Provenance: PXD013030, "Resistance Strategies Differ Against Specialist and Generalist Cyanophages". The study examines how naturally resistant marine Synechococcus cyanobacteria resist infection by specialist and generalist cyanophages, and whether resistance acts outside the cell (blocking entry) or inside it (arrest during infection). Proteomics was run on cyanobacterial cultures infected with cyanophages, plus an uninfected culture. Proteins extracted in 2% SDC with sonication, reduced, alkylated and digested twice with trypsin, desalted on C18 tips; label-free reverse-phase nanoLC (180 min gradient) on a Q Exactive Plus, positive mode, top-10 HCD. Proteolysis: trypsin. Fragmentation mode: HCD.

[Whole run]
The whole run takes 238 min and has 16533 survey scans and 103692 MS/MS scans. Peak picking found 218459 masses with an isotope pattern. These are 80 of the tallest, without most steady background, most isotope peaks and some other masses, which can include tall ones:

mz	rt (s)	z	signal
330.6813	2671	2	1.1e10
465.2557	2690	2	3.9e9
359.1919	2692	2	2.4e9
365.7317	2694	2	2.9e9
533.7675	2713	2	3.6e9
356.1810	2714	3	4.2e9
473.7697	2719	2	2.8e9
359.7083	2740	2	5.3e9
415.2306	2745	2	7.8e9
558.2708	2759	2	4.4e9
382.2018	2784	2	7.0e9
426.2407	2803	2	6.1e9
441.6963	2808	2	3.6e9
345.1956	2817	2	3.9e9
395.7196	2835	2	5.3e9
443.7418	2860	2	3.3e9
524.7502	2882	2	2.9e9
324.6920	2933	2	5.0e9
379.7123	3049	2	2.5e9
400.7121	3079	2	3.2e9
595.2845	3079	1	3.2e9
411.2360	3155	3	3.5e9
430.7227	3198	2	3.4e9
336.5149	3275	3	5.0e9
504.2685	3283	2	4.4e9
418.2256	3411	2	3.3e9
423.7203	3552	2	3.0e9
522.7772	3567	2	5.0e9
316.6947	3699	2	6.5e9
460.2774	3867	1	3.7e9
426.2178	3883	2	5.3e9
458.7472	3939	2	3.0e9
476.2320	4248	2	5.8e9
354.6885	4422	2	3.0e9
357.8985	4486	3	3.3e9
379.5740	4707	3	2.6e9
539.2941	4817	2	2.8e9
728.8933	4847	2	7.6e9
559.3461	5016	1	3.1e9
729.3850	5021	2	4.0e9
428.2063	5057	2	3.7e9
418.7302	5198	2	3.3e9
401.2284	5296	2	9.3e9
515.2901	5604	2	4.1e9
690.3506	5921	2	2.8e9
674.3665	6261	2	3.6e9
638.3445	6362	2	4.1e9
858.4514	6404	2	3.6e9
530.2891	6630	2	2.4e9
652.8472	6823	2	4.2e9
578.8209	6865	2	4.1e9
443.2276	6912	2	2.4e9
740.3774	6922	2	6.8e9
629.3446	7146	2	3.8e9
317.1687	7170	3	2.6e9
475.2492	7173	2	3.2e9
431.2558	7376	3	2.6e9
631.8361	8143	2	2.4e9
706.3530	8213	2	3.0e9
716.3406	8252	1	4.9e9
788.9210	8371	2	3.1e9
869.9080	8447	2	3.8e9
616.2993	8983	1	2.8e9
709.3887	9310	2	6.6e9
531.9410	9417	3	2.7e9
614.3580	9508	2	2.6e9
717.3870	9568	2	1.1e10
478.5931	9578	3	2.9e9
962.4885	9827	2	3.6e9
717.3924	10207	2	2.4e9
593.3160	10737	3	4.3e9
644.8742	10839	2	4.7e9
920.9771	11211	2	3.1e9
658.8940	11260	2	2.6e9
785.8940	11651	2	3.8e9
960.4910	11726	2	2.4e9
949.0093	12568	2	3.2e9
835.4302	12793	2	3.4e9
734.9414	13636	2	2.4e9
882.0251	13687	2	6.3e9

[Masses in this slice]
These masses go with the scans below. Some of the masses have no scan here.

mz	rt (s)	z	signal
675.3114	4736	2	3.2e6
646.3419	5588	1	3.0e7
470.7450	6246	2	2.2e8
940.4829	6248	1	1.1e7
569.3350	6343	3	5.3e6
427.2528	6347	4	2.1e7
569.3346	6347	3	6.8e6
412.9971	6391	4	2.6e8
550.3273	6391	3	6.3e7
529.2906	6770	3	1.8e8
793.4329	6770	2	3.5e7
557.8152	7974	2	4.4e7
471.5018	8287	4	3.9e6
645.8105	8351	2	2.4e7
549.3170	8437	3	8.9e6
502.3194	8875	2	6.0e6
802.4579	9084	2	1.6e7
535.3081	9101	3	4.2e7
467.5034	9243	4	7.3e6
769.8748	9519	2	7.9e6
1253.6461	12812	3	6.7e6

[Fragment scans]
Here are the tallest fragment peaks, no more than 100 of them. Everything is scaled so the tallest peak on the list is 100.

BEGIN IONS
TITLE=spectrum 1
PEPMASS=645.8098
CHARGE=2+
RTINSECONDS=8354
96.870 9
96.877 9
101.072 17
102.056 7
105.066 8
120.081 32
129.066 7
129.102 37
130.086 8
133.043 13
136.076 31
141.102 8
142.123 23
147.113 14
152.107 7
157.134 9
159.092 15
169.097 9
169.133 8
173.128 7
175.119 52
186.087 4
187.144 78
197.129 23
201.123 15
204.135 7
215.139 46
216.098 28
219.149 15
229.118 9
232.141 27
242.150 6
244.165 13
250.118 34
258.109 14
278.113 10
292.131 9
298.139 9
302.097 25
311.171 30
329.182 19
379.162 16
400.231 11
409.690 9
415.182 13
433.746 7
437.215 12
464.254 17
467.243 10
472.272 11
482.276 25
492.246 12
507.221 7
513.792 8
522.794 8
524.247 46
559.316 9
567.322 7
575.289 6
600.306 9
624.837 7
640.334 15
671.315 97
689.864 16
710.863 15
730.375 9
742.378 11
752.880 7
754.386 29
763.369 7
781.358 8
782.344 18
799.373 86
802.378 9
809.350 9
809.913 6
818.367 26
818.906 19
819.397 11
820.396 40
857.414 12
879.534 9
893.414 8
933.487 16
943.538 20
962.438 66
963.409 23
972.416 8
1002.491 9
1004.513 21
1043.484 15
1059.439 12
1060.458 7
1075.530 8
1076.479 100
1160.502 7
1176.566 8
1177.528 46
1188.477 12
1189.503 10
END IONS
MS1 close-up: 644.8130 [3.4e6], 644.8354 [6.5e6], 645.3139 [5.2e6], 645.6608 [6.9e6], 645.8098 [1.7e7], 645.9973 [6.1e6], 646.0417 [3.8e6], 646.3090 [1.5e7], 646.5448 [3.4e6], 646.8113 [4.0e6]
Potential peptides:
1) ITNYQFSFDR, very strong
Fragment annotation: 101.072 -> imm. Q | 120.081 -> imm. F | 136.076 -> imm. Y | 175.119 -> y1 | 187.144 -> a2 | 197.129 -> b2-H2O | 215.139 -> b2 | 216.098 -> internal TN | 250.118 -> internal NY-CO | 278.113 -> internal NY | 292.131 -> internal YQ | 311.171 -> b3-H2O | 329.182 -> b3 | 379.162 -> internal TNY | 437.215 -> y3 | 464.254 -> a4 | 492.246 -> b4 | 507.221 -> y4-NH3 | 524.247 -> y4 | 671.315 -> y5 | 781.358 -> y6-H2O | 782.344 -> y6-NH3 | 799.373 -> y6 | 962.438 -> y7 | 1076.479 -> y8 | 1160.502 -> y9-NH3 | 1177.528 -> y9

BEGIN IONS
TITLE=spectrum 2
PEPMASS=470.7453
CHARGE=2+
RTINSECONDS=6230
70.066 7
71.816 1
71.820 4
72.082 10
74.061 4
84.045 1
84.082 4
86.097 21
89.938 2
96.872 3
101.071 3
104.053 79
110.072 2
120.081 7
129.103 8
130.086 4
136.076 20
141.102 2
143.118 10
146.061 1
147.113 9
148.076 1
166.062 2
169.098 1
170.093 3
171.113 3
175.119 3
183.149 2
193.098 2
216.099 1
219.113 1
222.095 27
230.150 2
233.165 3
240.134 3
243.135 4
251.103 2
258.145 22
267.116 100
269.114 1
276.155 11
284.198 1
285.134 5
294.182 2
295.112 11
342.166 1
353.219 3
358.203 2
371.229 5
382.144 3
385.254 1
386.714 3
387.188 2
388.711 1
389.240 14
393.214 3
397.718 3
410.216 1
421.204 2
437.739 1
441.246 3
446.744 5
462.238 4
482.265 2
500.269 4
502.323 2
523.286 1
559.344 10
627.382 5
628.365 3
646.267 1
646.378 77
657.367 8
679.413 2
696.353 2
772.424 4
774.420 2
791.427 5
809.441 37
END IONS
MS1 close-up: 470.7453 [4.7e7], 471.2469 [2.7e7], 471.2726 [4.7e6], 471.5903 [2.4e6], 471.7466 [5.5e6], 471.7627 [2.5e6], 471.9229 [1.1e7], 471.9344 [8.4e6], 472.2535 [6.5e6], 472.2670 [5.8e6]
Potential peptides:
1) MYSGILEK, very strong
Fragment annotation: 84.045 -> imm. E-H2O | 84.082 -> imm. K-NH3 | 86.097 -> imm. L/I | 104.053 -> imm. M | 129.103 -> y1-H2O | 130.086 -> y1-NH3 | 136.076 -> imm. Y | 143.118 -> internal GI-CO | 147.113 -> y1 | 171.113 -> internal GI | 243.135 -> internal LE | 251.103 -> internal YS | 258.145 -> y2-H2O | 267.116 -> a2 | 276.155 -> y2 | 284.198 -> internal GIL | 295.112 -> b2 | 371.229 -> y3-H2O | 382.144 -> b3 | 389.240 -> y3 | 502.323 -> y4 | 559.344 -> y5 | 628.365 -> y6-H2O | 646.378 -> y6 | 791.427 -> y7-H2O | 809.441 -> y7

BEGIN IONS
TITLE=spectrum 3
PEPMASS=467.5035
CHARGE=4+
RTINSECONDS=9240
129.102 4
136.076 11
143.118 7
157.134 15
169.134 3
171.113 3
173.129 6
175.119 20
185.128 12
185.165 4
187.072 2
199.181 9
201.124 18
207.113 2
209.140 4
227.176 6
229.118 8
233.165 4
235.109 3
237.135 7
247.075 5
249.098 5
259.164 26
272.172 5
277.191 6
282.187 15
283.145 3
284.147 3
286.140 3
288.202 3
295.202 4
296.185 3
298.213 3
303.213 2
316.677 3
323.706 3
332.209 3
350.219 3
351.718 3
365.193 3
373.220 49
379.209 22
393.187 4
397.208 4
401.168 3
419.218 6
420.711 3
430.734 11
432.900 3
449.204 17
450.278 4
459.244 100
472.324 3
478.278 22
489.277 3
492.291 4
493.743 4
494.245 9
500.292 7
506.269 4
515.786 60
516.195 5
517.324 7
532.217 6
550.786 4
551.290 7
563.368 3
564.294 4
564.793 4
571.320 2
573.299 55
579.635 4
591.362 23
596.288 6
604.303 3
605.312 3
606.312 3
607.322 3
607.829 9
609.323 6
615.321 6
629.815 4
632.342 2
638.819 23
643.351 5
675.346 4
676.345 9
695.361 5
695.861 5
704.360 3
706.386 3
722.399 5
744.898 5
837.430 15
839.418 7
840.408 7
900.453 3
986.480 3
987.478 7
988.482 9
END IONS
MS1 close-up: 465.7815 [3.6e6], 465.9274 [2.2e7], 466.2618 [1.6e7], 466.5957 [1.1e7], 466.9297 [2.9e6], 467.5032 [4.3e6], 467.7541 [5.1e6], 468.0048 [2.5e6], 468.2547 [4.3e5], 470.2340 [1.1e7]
Potential peptides:
1) LQHVLMDLGDLDSVRR, very strong
Fragment annotation: 143.118 -> internal LG-CO | 171.113 -> internal LG | 175.119 -> y1 | 201.124 -> internal DL-CO | 209.140 -> internal HV-CO | 229.118 -> internal DL | 237.135 -> internal HV | 247.075 -> internal MD | 259.164 -> y4²⁺ | 286.140 -> internal DLG | 296.185 -> b5²⁺ | 316.677 -> y5²⁺ | 350.219 -> internal HVL | 365.193 -> internal QHV | 373.220 -> y6²⁺ | 379.209 -> b3 | 401.168 -> internal DLGD | 419.218 -> b7²⁺ | 430.734 -> y7²⁺ | 459.244 -> y8²⁺ | 478.278 -> b4 | 500.292 -> y4-NH3 | 515.786 -> y9²⁺ | 517.324 -> y4 | 563.368 -> a5 | 564.294 -> y10-H2O²⁺ | 564.793 -> y10-H2O²⁺ iso1 | 573.299 -> y10²⁺ | 591.362 -> b5 | 609.323 -> b11-H2O²⁺ | 615.321 -> y5-NH3 | 629.815 -> y11-H2O²⁺ | 632.342 -> y5 | 638.819 -> y11²⁺ | 695.361 -> y12²⁺ | 695.861 -> y12²⁺ iso1 | 722.399 -> b6 | 744.898 -> y13²⁺ | 837.430 -> b7 | 900.453 -> y8-NH3
Probable second peptide in the scan: LALLFYADGEKR, charge 3, m/z 465.93; its peaks: 185.128 -> b2 | 298.213 -> b3 | 303.213 -> y2 | 489.277 -> y4 | 604.303 -> y5 | 675.346 -> y6

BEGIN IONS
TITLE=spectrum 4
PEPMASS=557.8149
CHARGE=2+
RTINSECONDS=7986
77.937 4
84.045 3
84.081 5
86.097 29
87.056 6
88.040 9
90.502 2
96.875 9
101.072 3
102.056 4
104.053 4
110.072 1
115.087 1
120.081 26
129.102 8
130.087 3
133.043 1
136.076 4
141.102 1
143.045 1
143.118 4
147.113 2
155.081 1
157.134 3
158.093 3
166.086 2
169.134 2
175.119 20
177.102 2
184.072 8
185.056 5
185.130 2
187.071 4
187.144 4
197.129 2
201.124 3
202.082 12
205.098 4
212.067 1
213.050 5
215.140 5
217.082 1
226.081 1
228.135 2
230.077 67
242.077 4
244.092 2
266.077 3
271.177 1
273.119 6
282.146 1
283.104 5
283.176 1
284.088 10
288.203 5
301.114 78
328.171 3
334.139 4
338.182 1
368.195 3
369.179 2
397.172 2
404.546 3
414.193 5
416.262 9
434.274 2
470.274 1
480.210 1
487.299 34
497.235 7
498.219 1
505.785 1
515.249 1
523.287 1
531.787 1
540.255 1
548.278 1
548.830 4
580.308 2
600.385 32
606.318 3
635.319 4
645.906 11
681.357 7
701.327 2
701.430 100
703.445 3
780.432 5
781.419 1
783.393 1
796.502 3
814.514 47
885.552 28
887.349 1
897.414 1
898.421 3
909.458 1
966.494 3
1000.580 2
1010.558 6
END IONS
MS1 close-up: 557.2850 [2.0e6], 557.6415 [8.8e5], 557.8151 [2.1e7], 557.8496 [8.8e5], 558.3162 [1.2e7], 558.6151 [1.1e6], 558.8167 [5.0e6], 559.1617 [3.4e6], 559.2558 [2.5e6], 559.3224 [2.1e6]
Potential peptides:
1) NDALTLAQIR, very strong
Fragment annotation: 84.045 -> imm. Q-NH3 | 86.097 -> imm. L/I | 87.056 -> a1 | 88.040 -> imm. D | 101.072 -> imm. Q | 157.134 -> internal AL-CO | 158.093 -> y1-NH3 | 175.119 -> y1 | 185.130 -> internal AL | 187.071 -> internal DA | 187.144 -> internal LT-CO | 197.129 -> internal LT-H2O | 202.082 -> a2 | 212.067 -> b2-H2O | 213.050 -> b2-NH3 | 215.140 -> internal LT | 230.077 -> b2 | 271.177 -> y2-NH3 | 273.119 -> a3 | 283.104 -> b3-H2O | 284.088 -> b3-NH3 | 288.203 -> y2 | 301.114 -> b3 | 397.172 -> b4-NH3 | 416.262 -> y3 | 434.274 -> y8-H2O²⁺ | 470.274 -> y4-NH3 | 487.299 -> y4 | 497.235 -> b5-H2O | 498.219 -> b5-NH3 | 515.249 -> b5 | 600.385 -> y5 | 681.357 -> b7-H2O | 701.430 -> y6 | 796.502 -> y7-H2O | 814.514 -> y7 | 885.552 -> y8 | 1000.580 -> y9

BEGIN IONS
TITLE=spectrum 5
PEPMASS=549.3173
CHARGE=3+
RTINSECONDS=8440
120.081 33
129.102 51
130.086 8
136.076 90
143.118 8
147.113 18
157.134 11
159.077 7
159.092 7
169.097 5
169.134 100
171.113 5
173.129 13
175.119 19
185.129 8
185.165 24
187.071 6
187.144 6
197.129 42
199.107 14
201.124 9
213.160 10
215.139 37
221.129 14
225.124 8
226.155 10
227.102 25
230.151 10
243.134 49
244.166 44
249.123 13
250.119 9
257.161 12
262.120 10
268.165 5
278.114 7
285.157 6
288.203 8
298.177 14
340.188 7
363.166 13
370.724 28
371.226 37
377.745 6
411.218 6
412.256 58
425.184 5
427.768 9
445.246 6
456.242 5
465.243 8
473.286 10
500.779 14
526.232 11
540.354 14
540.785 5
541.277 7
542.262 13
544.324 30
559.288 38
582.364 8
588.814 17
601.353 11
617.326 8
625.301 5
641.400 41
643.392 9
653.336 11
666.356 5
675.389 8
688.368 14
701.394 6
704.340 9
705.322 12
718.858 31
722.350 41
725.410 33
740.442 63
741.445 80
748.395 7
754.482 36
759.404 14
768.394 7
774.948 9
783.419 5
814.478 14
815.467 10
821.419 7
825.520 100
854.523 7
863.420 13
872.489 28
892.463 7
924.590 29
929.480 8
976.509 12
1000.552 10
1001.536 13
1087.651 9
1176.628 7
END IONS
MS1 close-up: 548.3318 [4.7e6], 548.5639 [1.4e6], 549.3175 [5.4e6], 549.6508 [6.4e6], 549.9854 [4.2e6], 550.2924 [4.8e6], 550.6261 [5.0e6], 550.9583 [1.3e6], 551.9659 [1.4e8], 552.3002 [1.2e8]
Potential peptides:
1) PVTFNYVALTKPAPK, very strong
Fragment annotation: 120.081 -> imm. F | 129.102 -> y1-H2O | 130.086 -> y1-NH3 | 136.076 -> imm. Y | 143.118 -> internal VA-CO | 147.113 -> y1 | 157.134 -> internal AL-CO | 169.097 -> internal PA | 169.134 -> a2 | 171.113 -> internal VA | 173.129 -> internal VT-CO | 185.129 -> internal AL | 187.144 -> internal LT-CO | 197.129 -> b2 | 201.124 -> internal VT | 215.139 -> internal LT | 221.129 -> internal TF-CO | 226.155 -> y2-H2O | 230.151 -> internal TK | 244.166 -> y2 | 249.123 -> internal TF | 250.119 -> internal NY-CO | 262.120 -> internal FN | 278.114 -> internal NY | 298.177 -> b3 | 363.166 -> internal TFN | 377.745 -> y7²⁺ | 412.256 -> y4 | 425.184 -> internal FNY | 445.246 -> b4 | 526.232 -> internal TFNY | 540.354 -> y5 | 541.277 -> b5-H2O | 542.262 -> b5-NH3 | 544.324 -> y10²⁺ | 559.288 -> b5 | 601.353 -> y11²⁺ | 641.400 -> y6 | 704.340 -> b6-H2O | 705.322 -> b6-NH3 | 722.350 -> b6 | 725.410 -> y13²⁺ | 754.482 -> y7 | 774.948 -> y14²⁺ | 821.419 -> b7 | 825.520 -> y8 | 892.463 -> b8 | 924.590 -> y9 | 1087.651 -> y10

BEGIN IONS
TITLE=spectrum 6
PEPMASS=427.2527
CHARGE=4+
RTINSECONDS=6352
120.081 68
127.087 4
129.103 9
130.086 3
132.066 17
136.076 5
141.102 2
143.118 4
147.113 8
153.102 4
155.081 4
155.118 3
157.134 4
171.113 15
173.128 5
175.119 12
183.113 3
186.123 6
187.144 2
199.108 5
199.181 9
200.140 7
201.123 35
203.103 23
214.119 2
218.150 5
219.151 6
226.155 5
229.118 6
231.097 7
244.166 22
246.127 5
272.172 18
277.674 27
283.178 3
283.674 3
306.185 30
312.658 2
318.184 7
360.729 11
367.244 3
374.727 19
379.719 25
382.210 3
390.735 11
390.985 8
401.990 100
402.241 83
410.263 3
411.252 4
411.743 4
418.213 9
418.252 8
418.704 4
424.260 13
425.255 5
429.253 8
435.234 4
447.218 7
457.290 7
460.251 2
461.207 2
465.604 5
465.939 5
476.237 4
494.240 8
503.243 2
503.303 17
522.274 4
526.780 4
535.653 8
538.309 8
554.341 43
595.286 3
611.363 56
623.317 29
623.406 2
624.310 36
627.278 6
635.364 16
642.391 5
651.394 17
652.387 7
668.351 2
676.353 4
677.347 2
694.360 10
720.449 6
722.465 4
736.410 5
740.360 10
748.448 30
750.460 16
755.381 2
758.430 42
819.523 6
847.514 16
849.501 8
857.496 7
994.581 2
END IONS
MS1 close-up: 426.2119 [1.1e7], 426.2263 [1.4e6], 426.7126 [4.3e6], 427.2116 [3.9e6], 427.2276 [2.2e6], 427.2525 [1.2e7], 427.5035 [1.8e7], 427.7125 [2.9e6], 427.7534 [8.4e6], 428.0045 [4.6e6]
Potential peptides:
1) TPLRPGGGIVFGPK(+57.02)PR, strong
Fragment annotation: 120.081 -> imm. F | 153.102 -> y3³⁺ | 171.113 -> a2 | 175.119 -> y1 | 199.108 -> b2 | 272.172 -> y2 | 277.674 -> y4²⁺ | 283.178 -> b5²⁺ | 306.185 -> y5²⁺ | 367.244 -> internal PLR | 379.719 -> y6²⁺ | 382.210 -> internal PGGGI | 401.990 -> y15⁴⁺ | 402.241 -> y15⁴⁺ iso1 | 425.255 -> b9²⁺ | 429.253 -> y7²⁺ | 457.290 -> y3 | 465.604 -> y13³⁺ | 465.939 -> y13³⁺ iso1 | 503.303 -> y14³⁺ | 535.653 -> y15³⁺ | 554.341 -> y4 | 611.363 -> y5 | 736.410 -> b8 | 758.430 -> y6 | 849.501 -> b9 | 857.496 -> y7

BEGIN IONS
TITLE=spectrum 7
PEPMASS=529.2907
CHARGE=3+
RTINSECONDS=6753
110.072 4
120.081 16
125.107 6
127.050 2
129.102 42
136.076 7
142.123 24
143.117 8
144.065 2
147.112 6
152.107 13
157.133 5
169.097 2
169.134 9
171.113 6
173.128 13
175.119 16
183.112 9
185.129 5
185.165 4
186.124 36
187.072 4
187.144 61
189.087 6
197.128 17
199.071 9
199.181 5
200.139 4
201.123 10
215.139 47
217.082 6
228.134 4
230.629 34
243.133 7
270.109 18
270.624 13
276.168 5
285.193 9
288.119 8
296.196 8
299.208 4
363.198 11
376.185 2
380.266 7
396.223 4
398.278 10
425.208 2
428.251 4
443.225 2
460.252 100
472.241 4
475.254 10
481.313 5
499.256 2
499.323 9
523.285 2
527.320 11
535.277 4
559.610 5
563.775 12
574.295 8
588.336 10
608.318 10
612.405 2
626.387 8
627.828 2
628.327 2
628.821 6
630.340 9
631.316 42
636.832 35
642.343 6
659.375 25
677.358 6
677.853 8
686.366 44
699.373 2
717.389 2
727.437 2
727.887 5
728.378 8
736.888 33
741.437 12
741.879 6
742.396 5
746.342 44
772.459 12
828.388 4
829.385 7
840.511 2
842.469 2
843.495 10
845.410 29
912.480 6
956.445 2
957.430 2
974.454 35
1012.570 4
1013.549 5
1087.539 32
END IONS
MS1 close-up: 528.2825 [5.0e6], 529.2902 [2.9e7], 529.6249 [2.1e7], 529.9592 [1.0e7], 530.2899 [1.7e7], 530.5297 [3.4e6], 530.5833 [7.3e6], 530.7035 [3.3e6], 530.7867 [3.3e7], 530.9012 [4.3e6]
Potential peptides:
1) LTVGKLEVDGNPSTR, very strong
Fragment annotation: 173.128 -> internal TV-CO | 175.119 -> y1 | 183.112 -> internal TV-H2O | 186.124 -> internal GK | 187.144 -> a2 | 189.087 -> internal ST | 197.128 -> b2-H2O | 201.123 -> internal TV | 215.139 -> b2 | 230.629 -> y4²⁺ | 243.133 -> internal LE | 276.168 -> y2 | 285.193 -> internal VGK | 296.196 -> b3-H2O | 299.208 -> internal GKL | 363.198 -> y3 | 398.278 -> internal VGKL | 428.251 -> internal GKLE | 443.225 -> y4-NH3 | 460.252 -> y4 | 481.313 -> b5-H2O | 499.323 -> b5 | 523.285 -> precursor-H2O³⁺ | 574.295 -> y5 | 608.318 -> y11²⁺ | 612.405 -> b6 | 627.828 -> y12-H2O²⁺ | 628.327 -> y12-H2O²⁺ iso1 | 631.316 -> y6 | 636.832 -> y12²⁺ | 677.358 -> y13-H2O²⁺ | 677.853 -> y13-NH3²⁺ | 686.366 -> y13²⁺ | 727.887 -> y14-H2O²⁺ | 728.378 -> y14-NH3²⁺ | 736.888 -> y14²⁺ | 746.342 -> y7 | 828.388 -> y8-NH3 | 840.511 -> b8 | 845.410 -> y8 | 956.445 -> y9-H2O | 957.430 -> y9-NH3 | 974.454 -> y9 | 1012.570 -> b10 | 1087.539 -> y10

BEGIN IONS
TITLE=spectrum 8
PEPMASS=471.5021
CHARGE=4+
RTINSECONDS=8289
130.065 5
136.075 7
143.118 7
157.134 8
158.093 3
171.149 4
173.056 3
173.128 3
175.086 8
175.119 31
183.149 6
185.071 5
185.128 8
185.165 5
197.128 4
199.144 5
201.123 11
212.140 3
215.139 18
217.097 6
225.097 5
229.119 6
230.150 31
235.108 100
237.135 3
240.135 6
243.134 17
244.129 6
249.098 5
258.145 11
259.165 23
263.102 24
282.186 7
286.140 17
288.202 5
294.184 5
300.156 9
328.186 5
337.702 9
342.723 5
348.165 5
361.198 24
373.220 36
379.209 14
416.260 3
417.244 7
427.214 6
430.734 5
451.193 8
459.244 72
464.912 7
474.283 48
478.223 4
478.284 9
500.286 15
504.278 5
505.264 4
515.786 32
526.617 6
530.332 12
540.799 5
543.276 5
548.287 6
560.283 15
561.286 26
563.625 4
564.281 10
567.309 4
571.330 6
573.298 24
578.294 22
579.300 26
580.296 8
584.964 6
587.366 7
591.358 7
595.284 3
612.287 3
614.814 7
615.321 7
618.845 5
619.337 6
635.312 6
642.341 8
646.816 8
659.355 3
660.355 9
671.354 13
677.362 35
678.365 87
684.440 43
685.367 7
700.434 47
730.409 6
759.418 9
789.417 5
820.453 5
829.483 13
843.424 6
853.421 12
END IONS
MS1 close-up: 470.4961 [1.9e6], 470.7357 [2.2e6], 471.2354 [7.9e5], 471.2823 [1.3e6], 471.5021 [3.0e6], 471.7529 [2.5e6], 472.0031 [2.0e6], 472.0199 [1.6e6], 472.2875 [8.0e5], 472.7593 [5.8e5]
Compared with scan 3, the neutral mass is about 15.99 Da heavier. Shared peaks include that scan's b5, y1, y4²⁺, y6²⁺, y7²⁺, y8²⁺, y9²⁺ and y10²⁺. Moved by the same mass, divided by the ion's charge: scan 3's b7 to 853.421, b7²⁺ to 427.214, y11²⁺ to 646.816.
Potential peptides:
1) LQHVLM(+15.99)DLGDLDSVRR, very strong
Fragment annotation: 158.093 -> y1-NH3 | 175.119 -> y1 | 259.165 -> y4²⁺ | 286.140 -> internal DLG | 361.198 -> b3-H2O | 373.220 -> y6²⁺ | 379.209 -> b3 | 427.214 -> b7²⁺ | 430.734 -> y7²⁺ | 459.244 -> y8²⁺ | 478.284 -> b4 | 500.286 -> y4-NH3 | 515.786 -> y9²⁺ | 573.298 -> y10²⁺ | 591.358 -> b5 | 614.814 -> y11-CH4SO²⁺ | 615.321 -> y5-NH3 | 646.816 -> y11²⁺ | 843.424 -> y7-NH3 | 853.421 -> b7

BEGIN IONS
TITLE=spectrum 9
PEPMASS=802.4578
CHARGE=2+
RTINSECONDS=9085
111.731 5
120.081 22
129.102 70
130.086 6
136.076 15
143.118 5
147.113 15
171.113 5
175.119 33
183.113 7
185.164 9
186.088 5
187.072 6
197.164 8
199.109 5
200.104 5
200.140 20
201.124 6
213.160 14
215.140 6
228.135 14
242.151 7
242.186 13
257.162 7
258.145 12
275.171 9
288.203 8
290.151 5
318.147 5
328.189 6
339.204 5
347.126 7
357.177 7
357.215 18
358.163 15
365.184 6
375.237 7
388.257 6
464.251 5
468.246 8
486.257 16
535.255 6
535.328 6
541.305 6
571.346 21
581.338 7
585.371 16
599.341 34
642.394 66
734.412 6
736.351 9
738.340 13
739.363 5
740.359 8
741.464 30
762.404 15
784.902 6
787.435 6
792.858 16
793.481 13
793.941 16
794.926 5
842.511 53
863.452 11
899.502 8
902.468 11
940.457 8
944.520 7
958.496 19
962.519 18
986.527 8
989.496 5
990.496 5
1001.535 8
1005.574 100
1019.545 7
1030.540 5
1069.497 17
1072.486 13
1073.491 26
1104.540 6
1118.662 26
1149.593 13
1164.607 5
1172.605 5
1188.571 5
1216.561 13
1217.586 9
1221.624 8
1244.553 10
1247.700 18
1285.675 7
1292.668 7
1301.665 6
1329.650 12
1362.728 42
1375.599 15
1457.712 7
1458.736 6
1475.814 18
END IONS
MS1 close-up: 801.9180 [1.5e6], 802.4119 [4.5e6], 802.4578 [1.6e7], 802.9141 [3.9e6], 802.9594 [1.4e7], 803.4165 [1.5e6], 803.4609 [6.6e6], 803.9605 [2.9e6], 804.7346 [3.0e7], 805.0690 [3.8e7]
Potential peptides:
1) KLDEIYTVGPITVR, very strong
Fragment annotation: 136.076 -> imm. Y | 175.119 -> y1 | 183.113 -> internal TV-H2O | 201.124 -> internal TV | 215.140 -> internal IT | 242.186 -> b2 | 257.162 -> y2-NH3 | 258.145 -> internal TVG | 339.204 -> b3-H2O | 357.215 -> b3 | 358.163 -> internal LDE | 375.237 -> y3 | 468.246 -> b4-H2O | 486.257 -> b4 | 571.346 -> a5 | 585.371 -> y5 | 599.341 -> b5 | 642.394 -> y6 | 734.412 -> a6 | 741.464 -> y7 | 762.404 -> b6 | 793.941 -> precursor-NH3²⁺ | 842.511 -> y8 | 863.452 -> b7 | 962.519 -> b8 | 1001.535 -> b9-H2O | 1005.574 -> y9 | 1019.545 -> b9 | 1118.662 -> y10 | 1247.700 -> y11 | 1362.728 -> y12 | 1475.814 -> y13
Probable second peptide in the scan: YRGSEFTVEFLQK, charge 2, m/z 802.41; its peaks: 147.113 -> y1 | 275.171 -> y2 | 388.257 -> y3 | 535.328 -> y4 | 940.457 -> b8 | 1069.497 -> b9 | 1216.561 -> b10 | 1329.650 -> b11 | 1457.712 -> b12

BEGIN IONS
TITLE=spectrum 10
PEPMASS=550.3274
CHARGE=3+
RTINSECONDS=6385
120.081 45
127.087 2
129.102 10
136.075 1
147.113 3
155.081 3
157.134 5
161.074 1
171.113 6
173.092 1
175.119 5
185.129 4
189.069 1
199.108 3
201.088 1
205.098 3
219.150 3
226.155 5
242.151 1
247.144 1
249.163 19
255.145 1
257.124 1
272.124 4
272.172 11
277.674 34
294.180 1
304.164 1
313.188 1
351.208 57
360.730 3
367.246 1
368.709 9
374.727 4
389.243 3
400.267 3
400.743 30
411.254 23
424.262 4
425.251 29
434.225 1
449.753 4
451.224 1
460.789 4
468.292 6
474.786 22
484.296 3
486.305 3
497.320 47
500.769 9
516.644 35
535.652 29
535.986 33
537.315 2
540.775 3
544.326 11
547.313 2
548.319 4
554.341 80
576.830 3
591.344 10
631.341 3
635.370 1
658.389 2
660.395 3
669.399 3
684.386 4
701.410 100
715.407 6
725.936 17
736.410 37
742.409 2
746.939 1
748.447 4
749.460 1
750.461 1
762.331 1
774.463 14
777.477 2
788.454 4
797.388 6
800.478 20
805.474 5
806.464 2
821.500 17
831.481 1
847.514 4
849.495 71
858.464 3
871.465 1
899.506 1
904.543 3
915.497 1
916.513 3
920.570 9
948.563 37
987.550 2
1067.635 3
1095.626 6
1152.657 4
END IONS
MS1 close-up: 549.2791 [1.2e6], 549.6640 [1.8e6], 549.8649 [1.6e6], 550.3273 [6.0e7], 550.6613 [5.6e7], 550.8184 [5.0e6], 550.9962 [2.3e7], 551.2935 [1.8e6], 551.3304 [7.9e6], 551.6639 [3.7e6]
Relative to scan 6, the neutral mass is about 57.02 Da lighter. Recurring here: that scan's b2, b8, b9, b9²⁺, y1 and y2. Moved by the same mass, divided by the ion's charge: scan 6's y3 to 400.267, y4 to 497.320, y4²⁺ to 249.163, y5 to 554.341, y5²⁺ to 277.674.
Potential peptides:
1) TPLRPGGGIVFGPKPR, very strong
Fragment annotation: 120.081 -> imm. F | 127.087 -> internal PG-CO | 155.081 -> internal PG | 171.113 -> a2 | 175.119 -> y1 | 199.108 -> b2 | 205.098 -> internal FG | 219.150 -> internal VF-CO | 226.155 -> internal PK | 247.144 -> internal VF | 249.163 -> y4²⁺ | 255.145 -> y2-NH3 | 272.172 -> y2 | 277.674 -> y5²⁺ | 294.180 -> b3-H2O | 304.164 -> internal VFG | 351.208 -> y6²⁺ | 367.246 -> internal PLR | 368.709 -> b8²⁺ | 400.267 -> y3 | 400.743 -> y7²⁺ | 425.251 -> b9²⁺ | 468.292 -> b4 | 474.786 -> b10²⁺ | 484.296 -> y14³⁺ | 497.320 -> y4 | 516.644 -> y15³⁺ | 537.315 -> y5-NH3 | 544.326 -> precursor-H2O³⁺ | 548.319 -> b11²⁺ | 554.341 -> y5 | 576.830 -> b12²⁺ | 591.344 -> y12²⁺ | 669.399 -> y13²⁺ | 684.386 -> y6-NH3 | 701.410 -> y6 | 725.936 -> y14²⁺ | 736.410 -> b8 | 774.463 -> y15²⁺ | 800.478 -> y7 | 821.500 -> a9 | 831.481 -> b9-H2O | 849.495 -> b9 | 920.570 -> a10 | 948.563 -> b10 | 1067.635 -> a11 | 1095.626 -> b11 | 1152.657 -> b12

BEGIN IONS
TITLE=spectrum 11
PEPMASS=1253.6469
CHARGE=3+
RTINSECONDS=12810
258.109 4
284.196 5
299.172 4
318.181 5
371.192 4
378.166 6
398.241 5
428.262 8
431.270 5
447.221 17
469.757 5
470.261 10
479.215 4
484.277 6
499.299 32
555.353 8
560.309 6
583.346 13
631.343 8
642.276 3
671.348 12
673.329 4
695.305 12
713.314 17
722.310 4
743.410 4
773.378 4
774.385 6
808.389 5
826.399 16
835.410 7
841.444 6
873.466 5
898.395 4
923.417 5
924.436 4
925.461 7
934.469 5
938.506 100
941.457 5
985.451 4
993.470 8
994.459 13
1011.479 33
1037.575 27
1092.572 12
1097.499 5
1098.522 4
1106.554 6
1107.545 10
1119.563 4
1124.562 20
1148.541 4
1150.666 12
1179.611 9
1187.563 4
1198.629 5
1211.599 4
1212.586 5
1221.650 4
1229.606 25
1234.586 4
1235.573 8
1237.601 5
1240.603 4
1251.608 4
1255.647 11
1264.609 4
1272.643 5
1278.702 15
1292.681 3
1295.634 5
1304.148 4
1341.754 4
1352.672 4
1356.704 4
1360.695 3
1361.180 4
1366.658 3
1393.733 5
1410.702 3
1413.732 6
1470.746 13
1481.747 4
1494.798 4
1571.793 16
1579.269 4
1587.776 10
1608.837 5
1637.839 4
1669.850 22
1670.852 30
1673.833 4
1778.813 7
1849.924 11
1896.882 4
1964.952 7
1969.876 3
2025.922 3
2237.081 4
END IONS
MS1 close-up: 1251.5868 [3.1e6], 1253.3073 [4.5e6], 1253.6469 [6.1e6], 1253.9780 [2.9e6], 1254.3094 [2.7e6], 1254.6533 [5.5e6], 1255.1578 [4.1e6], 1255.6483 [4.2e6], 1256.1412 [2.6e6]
Potential peptides:
1) LLGEAVPDLTLHTAC(+57.02)IDESLNTDGAIVPGIGDPVQR with an M+2 precursor, strong
Fragment annotation: 258.109 -> internal GEA | 284.196 -> b3 | 371.192 -> internal LGEA | 469.757 -> y9²⁺ | 470.261 -> y9²⁺ iso1 | 484.277 -> b5 | 499.299 -> y4 | 555.353 -> a6 | 583.346 -> b6 | 631.343 -> y13-NH3²⁺ | 671.348 -> y6 | 841.444 -> y8 | 938.506 -> y9 | 1037.575 -> y10 | 1150.666 -> y11 | 1240.603 -> y24-H2O²⁺ | 1278.702 -> y13 | 1295.634 -> b25-NH3²⁺ | 1304.148 -> b25²⁺ | 1360.695 -> b26²⁺ | 1393.733 -> y14 | 1481.747 -> y28²⁺ | 1494.798 -> y15 | 1579.269 -> y30-NH3²⁺ | 1587.776 -> y30²⁺ | 1608.837 -> y16 | 1669.850 -> b33-NH3²⁺

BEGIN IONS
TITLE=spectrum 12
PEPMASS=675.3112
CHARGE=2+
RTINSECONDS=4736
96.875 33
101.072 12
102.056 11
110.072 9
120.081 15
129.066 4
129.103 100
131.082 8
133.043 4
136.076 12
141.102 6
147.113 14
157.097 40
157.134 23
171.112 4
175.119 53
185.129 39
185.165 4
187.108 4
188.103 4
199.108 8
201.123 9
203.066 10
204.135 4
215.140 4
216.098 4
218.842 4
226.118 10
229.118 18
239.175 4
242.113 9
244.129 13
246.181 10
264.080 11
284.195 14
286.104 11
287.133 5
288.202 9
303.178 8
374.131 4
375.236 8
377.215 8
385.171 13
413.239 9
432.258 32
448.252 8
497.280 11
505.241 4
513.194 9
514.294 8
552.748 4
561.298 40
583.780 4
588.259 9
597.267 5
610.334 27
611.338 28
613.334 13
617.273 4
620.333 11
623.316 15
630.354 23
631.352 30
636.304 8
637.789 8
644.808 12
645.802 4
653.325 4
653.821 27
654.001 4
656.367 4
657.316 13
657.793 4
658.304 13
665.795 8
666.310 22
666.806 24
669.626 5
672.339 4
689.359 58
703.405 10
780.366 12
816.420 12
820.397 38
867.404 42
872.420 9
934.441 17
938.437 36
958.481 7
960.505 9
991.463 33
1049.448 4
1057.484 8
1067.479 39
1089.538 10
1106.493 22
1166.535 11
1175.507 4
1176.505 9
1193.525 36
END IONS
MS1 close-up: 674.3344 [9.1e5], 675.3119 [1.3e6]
Potential peptides:
1) GVSDGNMQEGSLR, very strong
Fragment annotation: 101.072 -> imm. Q | 102.056 -> imm. E | 129.103 -> a2 | 157.097 -> b2 | 175.119 -> y1 | 187.108 -> internal VS | 201.123 -> internal SL | 203.066 -> internal SD | 226.118 -> b3-H2O | 244.129 -> b3 | 288.202 -> y2 | 374.131 -> internal SDGN | 375.236 -> y3 | 432.258 -> y4 | 513.194 -> b6-NH3 | 561.298 -> y5 | 588.259 -> y11-H2O²⁺ | 597.267 -> y11²⁺ | 637.789 -> y12-H2O²⁺ | 666.310 -> precursor-H2O²⁺ | 666.806 -> precursor-H2O²⁺ iso1 | 672.339 -> y6-NH3 | 689.359 -> y6 | 820.397 -> y7 | 934.441 -> y8 | 991.463 -> y9 | 1106.493 -> y10 | 1175.507 -> b12 | 1176.505 -> y11-NH3 | 1193.525 -> y11

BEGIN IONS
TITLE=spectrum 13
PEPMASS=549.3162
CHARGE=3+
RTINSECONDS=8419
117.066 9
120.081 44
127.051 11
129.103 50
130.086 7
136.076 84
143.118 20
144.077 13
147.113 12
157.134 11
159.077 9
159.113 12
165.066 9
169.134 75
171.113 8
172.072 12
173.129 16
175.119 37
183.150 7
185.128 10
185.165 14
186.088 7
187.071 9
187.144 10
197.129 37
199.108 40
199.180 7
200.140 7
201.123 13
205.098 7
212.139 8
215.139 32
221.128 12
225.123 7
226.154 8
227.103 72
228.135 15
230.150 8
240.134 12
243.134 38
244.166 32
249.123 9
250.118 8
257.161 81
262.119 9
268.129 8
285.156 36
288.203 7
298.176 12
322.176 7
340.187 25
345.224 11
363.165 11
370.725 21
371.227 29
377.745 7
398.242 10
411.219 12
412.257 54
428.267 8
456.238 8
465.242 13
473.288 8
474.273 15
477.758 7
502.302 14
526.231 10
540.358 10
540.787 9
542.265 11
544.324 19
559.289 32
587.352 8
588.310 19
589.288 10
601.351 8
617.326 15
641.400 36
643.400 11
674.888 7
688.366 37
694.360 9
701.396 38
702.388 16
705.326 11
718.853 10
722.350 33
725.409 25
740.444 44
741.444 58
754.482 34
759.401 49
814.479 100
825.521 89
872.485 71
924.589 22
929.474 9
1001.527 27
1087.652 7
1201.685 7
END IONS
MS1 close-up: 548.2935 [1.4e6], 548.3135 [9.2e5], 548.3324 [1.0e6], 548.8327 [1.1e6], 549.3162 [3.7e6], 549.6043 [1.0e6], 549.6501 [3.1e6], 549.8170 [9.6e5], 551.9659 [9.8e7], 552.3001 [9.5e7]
The same precursor as scan 5 and at about the same time. Shared peaks include scan 5's y7, y7²⁺, y8, y9, y10, y10²⁺, y11²⁺ and y13²⁺.
Potential peptides:
1) PVTFNYVALTKPAPK, very strong
Fragment annotation: 120.081 -> imm. F | 129.103 -> y1-H2O | 130.086 -> y1-NH3 | 136.076 -> imm. Y | 147.113 -> y1 | 169.134 -> a2 | 197.129 -> b2 | 226.154 -> y2-H2O | 244.166 -> y2 | 298.176 -> b3 | 363.165 -> internal TFN | 377.745 -> y7²⁺ | 398.242 -> internal TKPA | 412.257 -> y4 | 526.231 -> internal TFNY | 542.265 -> b5-NH3 | 544.324 -> y10²⁺ | 559.289 -> b5 | 601.351 -> y11²⁺ | 641.400 -> y6 | 674.888 -> y12²⁺ | 694.360 -> a6 | 705.326 -> b6-NH3 | 722.350 -> b6 | 725.409 -> y13²⁺ | 754.482 -> y7 | 825.521 -> y8 | 924.589 -> y9 | 1087.652 -> y10 | 1201.685 -> y11

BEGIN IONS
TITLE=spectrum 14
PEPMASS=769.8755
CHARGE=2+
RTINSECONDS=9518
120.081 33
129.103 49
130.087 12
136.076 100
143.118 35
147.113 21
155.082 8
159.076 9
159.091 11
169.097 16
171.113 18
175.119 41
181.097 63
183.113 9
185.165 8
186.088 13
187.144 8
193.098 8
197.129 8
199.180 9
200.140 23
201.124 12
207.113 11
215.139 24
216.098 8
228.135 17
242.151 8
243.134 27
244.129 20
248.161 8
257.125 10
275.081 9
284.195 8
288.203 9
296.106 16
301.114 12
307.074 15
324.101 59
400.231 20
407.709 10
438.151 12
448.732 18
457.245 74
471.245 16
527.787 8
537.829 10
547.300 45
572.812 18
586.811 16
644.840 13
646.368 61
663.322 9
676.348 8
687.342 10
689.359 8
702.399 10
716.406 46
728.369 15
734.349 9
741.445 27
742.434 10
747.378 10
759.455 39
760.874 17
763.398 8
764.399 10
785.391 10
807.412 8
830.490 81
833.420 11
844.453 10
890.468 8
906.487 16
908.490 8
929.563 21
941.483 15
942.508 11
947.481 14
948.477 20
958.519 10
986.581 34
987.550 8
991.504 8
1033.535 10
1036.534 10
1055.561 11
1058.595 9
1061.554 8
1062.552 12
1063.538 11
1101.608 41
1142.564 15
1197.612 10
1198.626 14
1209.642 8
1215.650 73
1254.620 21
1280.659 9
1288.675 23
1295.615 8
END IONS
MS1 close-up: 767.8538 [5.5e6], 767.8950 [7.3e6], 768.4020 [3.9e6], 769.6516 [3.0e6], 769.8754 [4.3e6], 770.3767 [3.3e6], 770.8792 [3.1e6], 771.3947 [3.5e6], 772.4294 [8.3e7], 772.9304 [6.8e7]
Potential peptides:
1) YC(+57.02)NN(+0.98)GVALVFRPAG, very strong
Fragment annotation: 120.081 -> imm. F | 136.076 -> imm. Y | 228.135 -> internal GVA | 244.129 -> y3 | 284.195 -> internal VAL | 296.106 -> a2 | 324.101 -> b2 | 400.231 -> y4 | 547.300 -> y5 | 646.368 -> y6 | 759.455 -> y7 | 760.874 -> precursor-H2O²⁺ | 830.490 -> y8 | 929.563 -> y9 | 986.581 -> y10 | 1101.608 -> y11 | 1198.626 -> y12-NH3 | 1215.650 -> y12 | 1295.615 -> b11

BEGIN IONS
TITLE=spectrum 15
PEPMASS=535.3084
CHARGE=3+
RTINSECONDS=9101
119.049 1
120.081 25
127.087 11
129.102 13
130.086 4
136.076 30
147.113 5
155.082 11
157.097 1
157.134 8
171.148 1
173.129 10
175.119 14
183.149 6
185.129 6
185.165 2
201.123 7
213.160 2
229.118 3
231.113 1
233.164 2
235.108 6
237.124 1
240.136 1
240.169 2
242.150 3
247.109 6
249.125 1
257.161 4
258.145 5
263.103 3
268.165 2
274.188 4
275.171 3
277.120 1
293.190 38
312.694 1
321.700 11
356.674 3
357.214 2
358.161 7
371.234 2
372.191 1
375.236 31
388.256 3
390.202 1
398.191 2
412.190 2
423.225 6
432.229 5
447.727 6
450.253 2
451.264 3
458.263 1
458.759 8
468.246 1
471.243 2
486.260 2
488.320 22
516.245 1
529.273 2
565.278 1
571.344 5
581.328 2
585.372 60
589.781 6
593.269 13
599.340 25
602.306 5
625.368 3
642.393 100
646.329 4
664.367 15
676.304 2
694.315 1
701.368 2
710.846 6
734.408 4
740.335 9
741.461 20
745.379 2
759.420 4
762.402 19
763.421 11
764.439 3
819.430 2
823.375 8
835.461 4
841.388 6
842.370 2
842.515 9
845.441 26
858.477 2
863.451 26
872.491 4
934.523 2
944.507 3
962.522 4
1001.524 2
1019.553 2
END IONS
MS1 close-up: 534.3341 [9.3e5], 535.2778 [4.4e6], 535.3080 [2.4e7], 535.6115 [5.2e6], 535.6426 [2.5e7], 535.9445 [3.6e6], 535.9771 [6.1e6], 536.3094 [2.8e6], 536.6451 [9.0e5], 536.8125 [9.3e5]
Same neutral mass as scan 9, in a different charge state and at about the same time. Shared peaks include that scan's b7, b8, y1, y3, y5, y6, y7 and y8.
Potential peptides:
1) KLDEIYTVGPITVR, very strong
Fragment annotation: 127.087 -> internal GP-CO | 129.102 -> internal VG-CO | 136.076 -> imm. Y | 155.082 -> internal GP | 157.097 -> internal VG | 173.129 -> internal TV-CO | 175.119 -> y1 | 201.123 -> internal TV | 229.118 -> internal LD | 240.136 -> internal TVG-H2O | 257.161 -> y2-NH3 | 258.145 -> internal TVG | 268.165 -> internal GPI | 274.188 -> y2 | 293.190 -> y5²⁺ | 312.694 -> y6-H2O²⁺ | 321.700 -> y6²⁺ | 357.214 -> b3 | 358.161 -> internal LDE | 371.234 -> y7²⁺ | 375.236 -> y3 | 423.225 -> b7-H2O²⁺ | 432.229 -> b7²⁺ | 458.263 -> a4 | 468.246 -> b4-H2O | 471.243 -> internal LDEI | 486.260 -> b4 | 488.320 -> y4 | 571.344 -> a5 | 581.328 -> b5-H2O | 585.372 -> y5 | 599.340 -> b5 | 625.368 -> y6-NH3 | 642.393 -> y6 | 734.408 -> a6 | 741.461 -> y7 | 745.379 -> b6-NH3 | 762.402 -> b6 | 835.461 -> a7 | 842.515 -> y8 | 845.441 -> b7-H2O | 863.451 -> b7 | 934.523 -> a8 | 944.507 -> b8-H2O | 962.522 -> b8 | 1001.524 -> b9-H2O
Probable second peptide in the scan: YRGSEFTVEFLQK, charge 3, m/z 535.28; its peaks: 147.113 -> y1 | 275.171 -> y2 | 388.256 -> y3 | 593.269 -> b5 | 664.367 -> y5 | 740.335 -> b6 | 841.388 -> b7

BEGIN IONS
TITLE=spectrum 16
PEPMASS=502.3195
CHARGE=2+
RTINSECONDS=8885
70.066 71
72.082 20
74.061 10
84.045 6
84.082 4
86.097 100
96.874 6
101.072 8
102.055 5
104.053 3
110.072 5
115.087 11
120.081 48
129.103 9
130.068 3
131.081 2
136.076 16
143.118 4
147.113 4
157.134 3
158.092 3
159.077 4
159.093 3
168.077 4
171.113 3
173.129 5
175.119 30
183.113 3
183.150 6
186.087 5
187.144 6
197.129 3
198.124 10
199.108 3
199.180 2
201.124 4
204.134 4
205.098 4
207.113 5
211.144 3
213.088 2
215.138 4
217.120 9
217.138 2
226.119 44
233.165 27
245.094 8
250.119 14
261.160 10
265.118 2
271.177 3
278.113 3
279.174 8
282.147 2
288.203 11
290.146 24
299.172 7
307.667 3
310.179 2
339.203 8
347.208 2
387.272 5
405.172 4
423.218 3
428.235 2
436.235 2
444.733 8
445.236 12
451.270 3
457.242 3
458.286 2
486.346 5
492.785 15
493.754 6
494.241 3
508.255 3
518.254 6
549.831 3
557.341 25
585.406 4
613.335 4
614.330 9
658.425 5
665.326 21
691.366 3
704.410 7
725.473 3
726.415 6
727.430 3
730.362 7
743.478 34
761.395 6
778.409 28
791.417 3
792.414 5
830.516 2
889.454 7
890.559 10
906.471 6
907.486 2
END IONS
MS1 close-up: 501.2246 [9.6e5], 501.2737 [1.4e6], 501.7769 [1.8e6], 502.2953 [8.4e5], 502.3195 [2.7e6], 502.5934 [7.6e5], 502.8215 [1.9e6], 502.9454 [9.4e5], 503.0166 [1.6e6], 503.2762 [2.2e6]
Potential peptides:
1) IFGTVVIVR, strong
Fragment annotation: 72.082 -> imm. V | 74.061 -> imm. T | 86.097 -> imm. L/I | 120.081 -> imm. F | 158.092 -> y1-NH3 | 175.119 -> y1 | 233.165 -> a2 | 261.160 -> b2 | 387.272 -> y3 | 585.406 -> y5 | 725.473 -> y7-H2O | 743.478 -> y7

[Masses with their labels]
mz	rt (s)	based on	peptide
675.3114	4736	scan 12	GVSDGNMQEGSLR
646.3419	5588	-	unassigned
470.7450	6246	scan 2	MYSGILEK
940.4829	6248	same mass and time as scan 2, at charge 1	MYSGILEK
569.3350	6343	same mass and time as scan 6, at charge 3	TPLRPGGGIVFGPK(+57.02)PR
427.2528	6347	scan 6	TPLRPGGGIVFGPK(+57.02)PR
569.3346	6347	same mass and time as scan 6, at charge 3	TPLRPGGGIVFGPK(+57.02)PR
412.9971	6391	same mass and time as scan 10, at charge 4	TPLRPGGGIVFGPKPR
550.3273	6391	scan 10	TPLRPGGGIVFGPKPR
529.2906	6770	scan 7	LTVGKLEVDGNPSTR
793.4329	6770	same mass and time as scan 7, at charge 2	LTVGKLEVDGNPSTR
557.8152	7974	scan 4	NDALTLAQIR
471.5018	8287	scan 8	LQHVLM(+15.99)DLGDLDSVRR
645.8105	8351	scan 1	ITNYQFSFDR
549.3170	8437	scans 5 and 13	PVTFNYVALTKPAPK
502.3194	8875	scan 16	IFGTVVIVR
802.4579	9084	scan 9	KLDEIYTVGPITVR
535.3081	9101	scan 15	KLDEIYTVGPITVR
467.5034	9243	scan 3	LQHVLMDLGDLDSVRR
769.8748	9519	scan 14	YC(+57.02)NN(+0.98)GVALVFRPAG
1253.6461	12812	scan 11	LLGEAVPDLTLHTAC(+57.02)IDESLNTDGAIVPGIGDPVQR with an M+2 precursor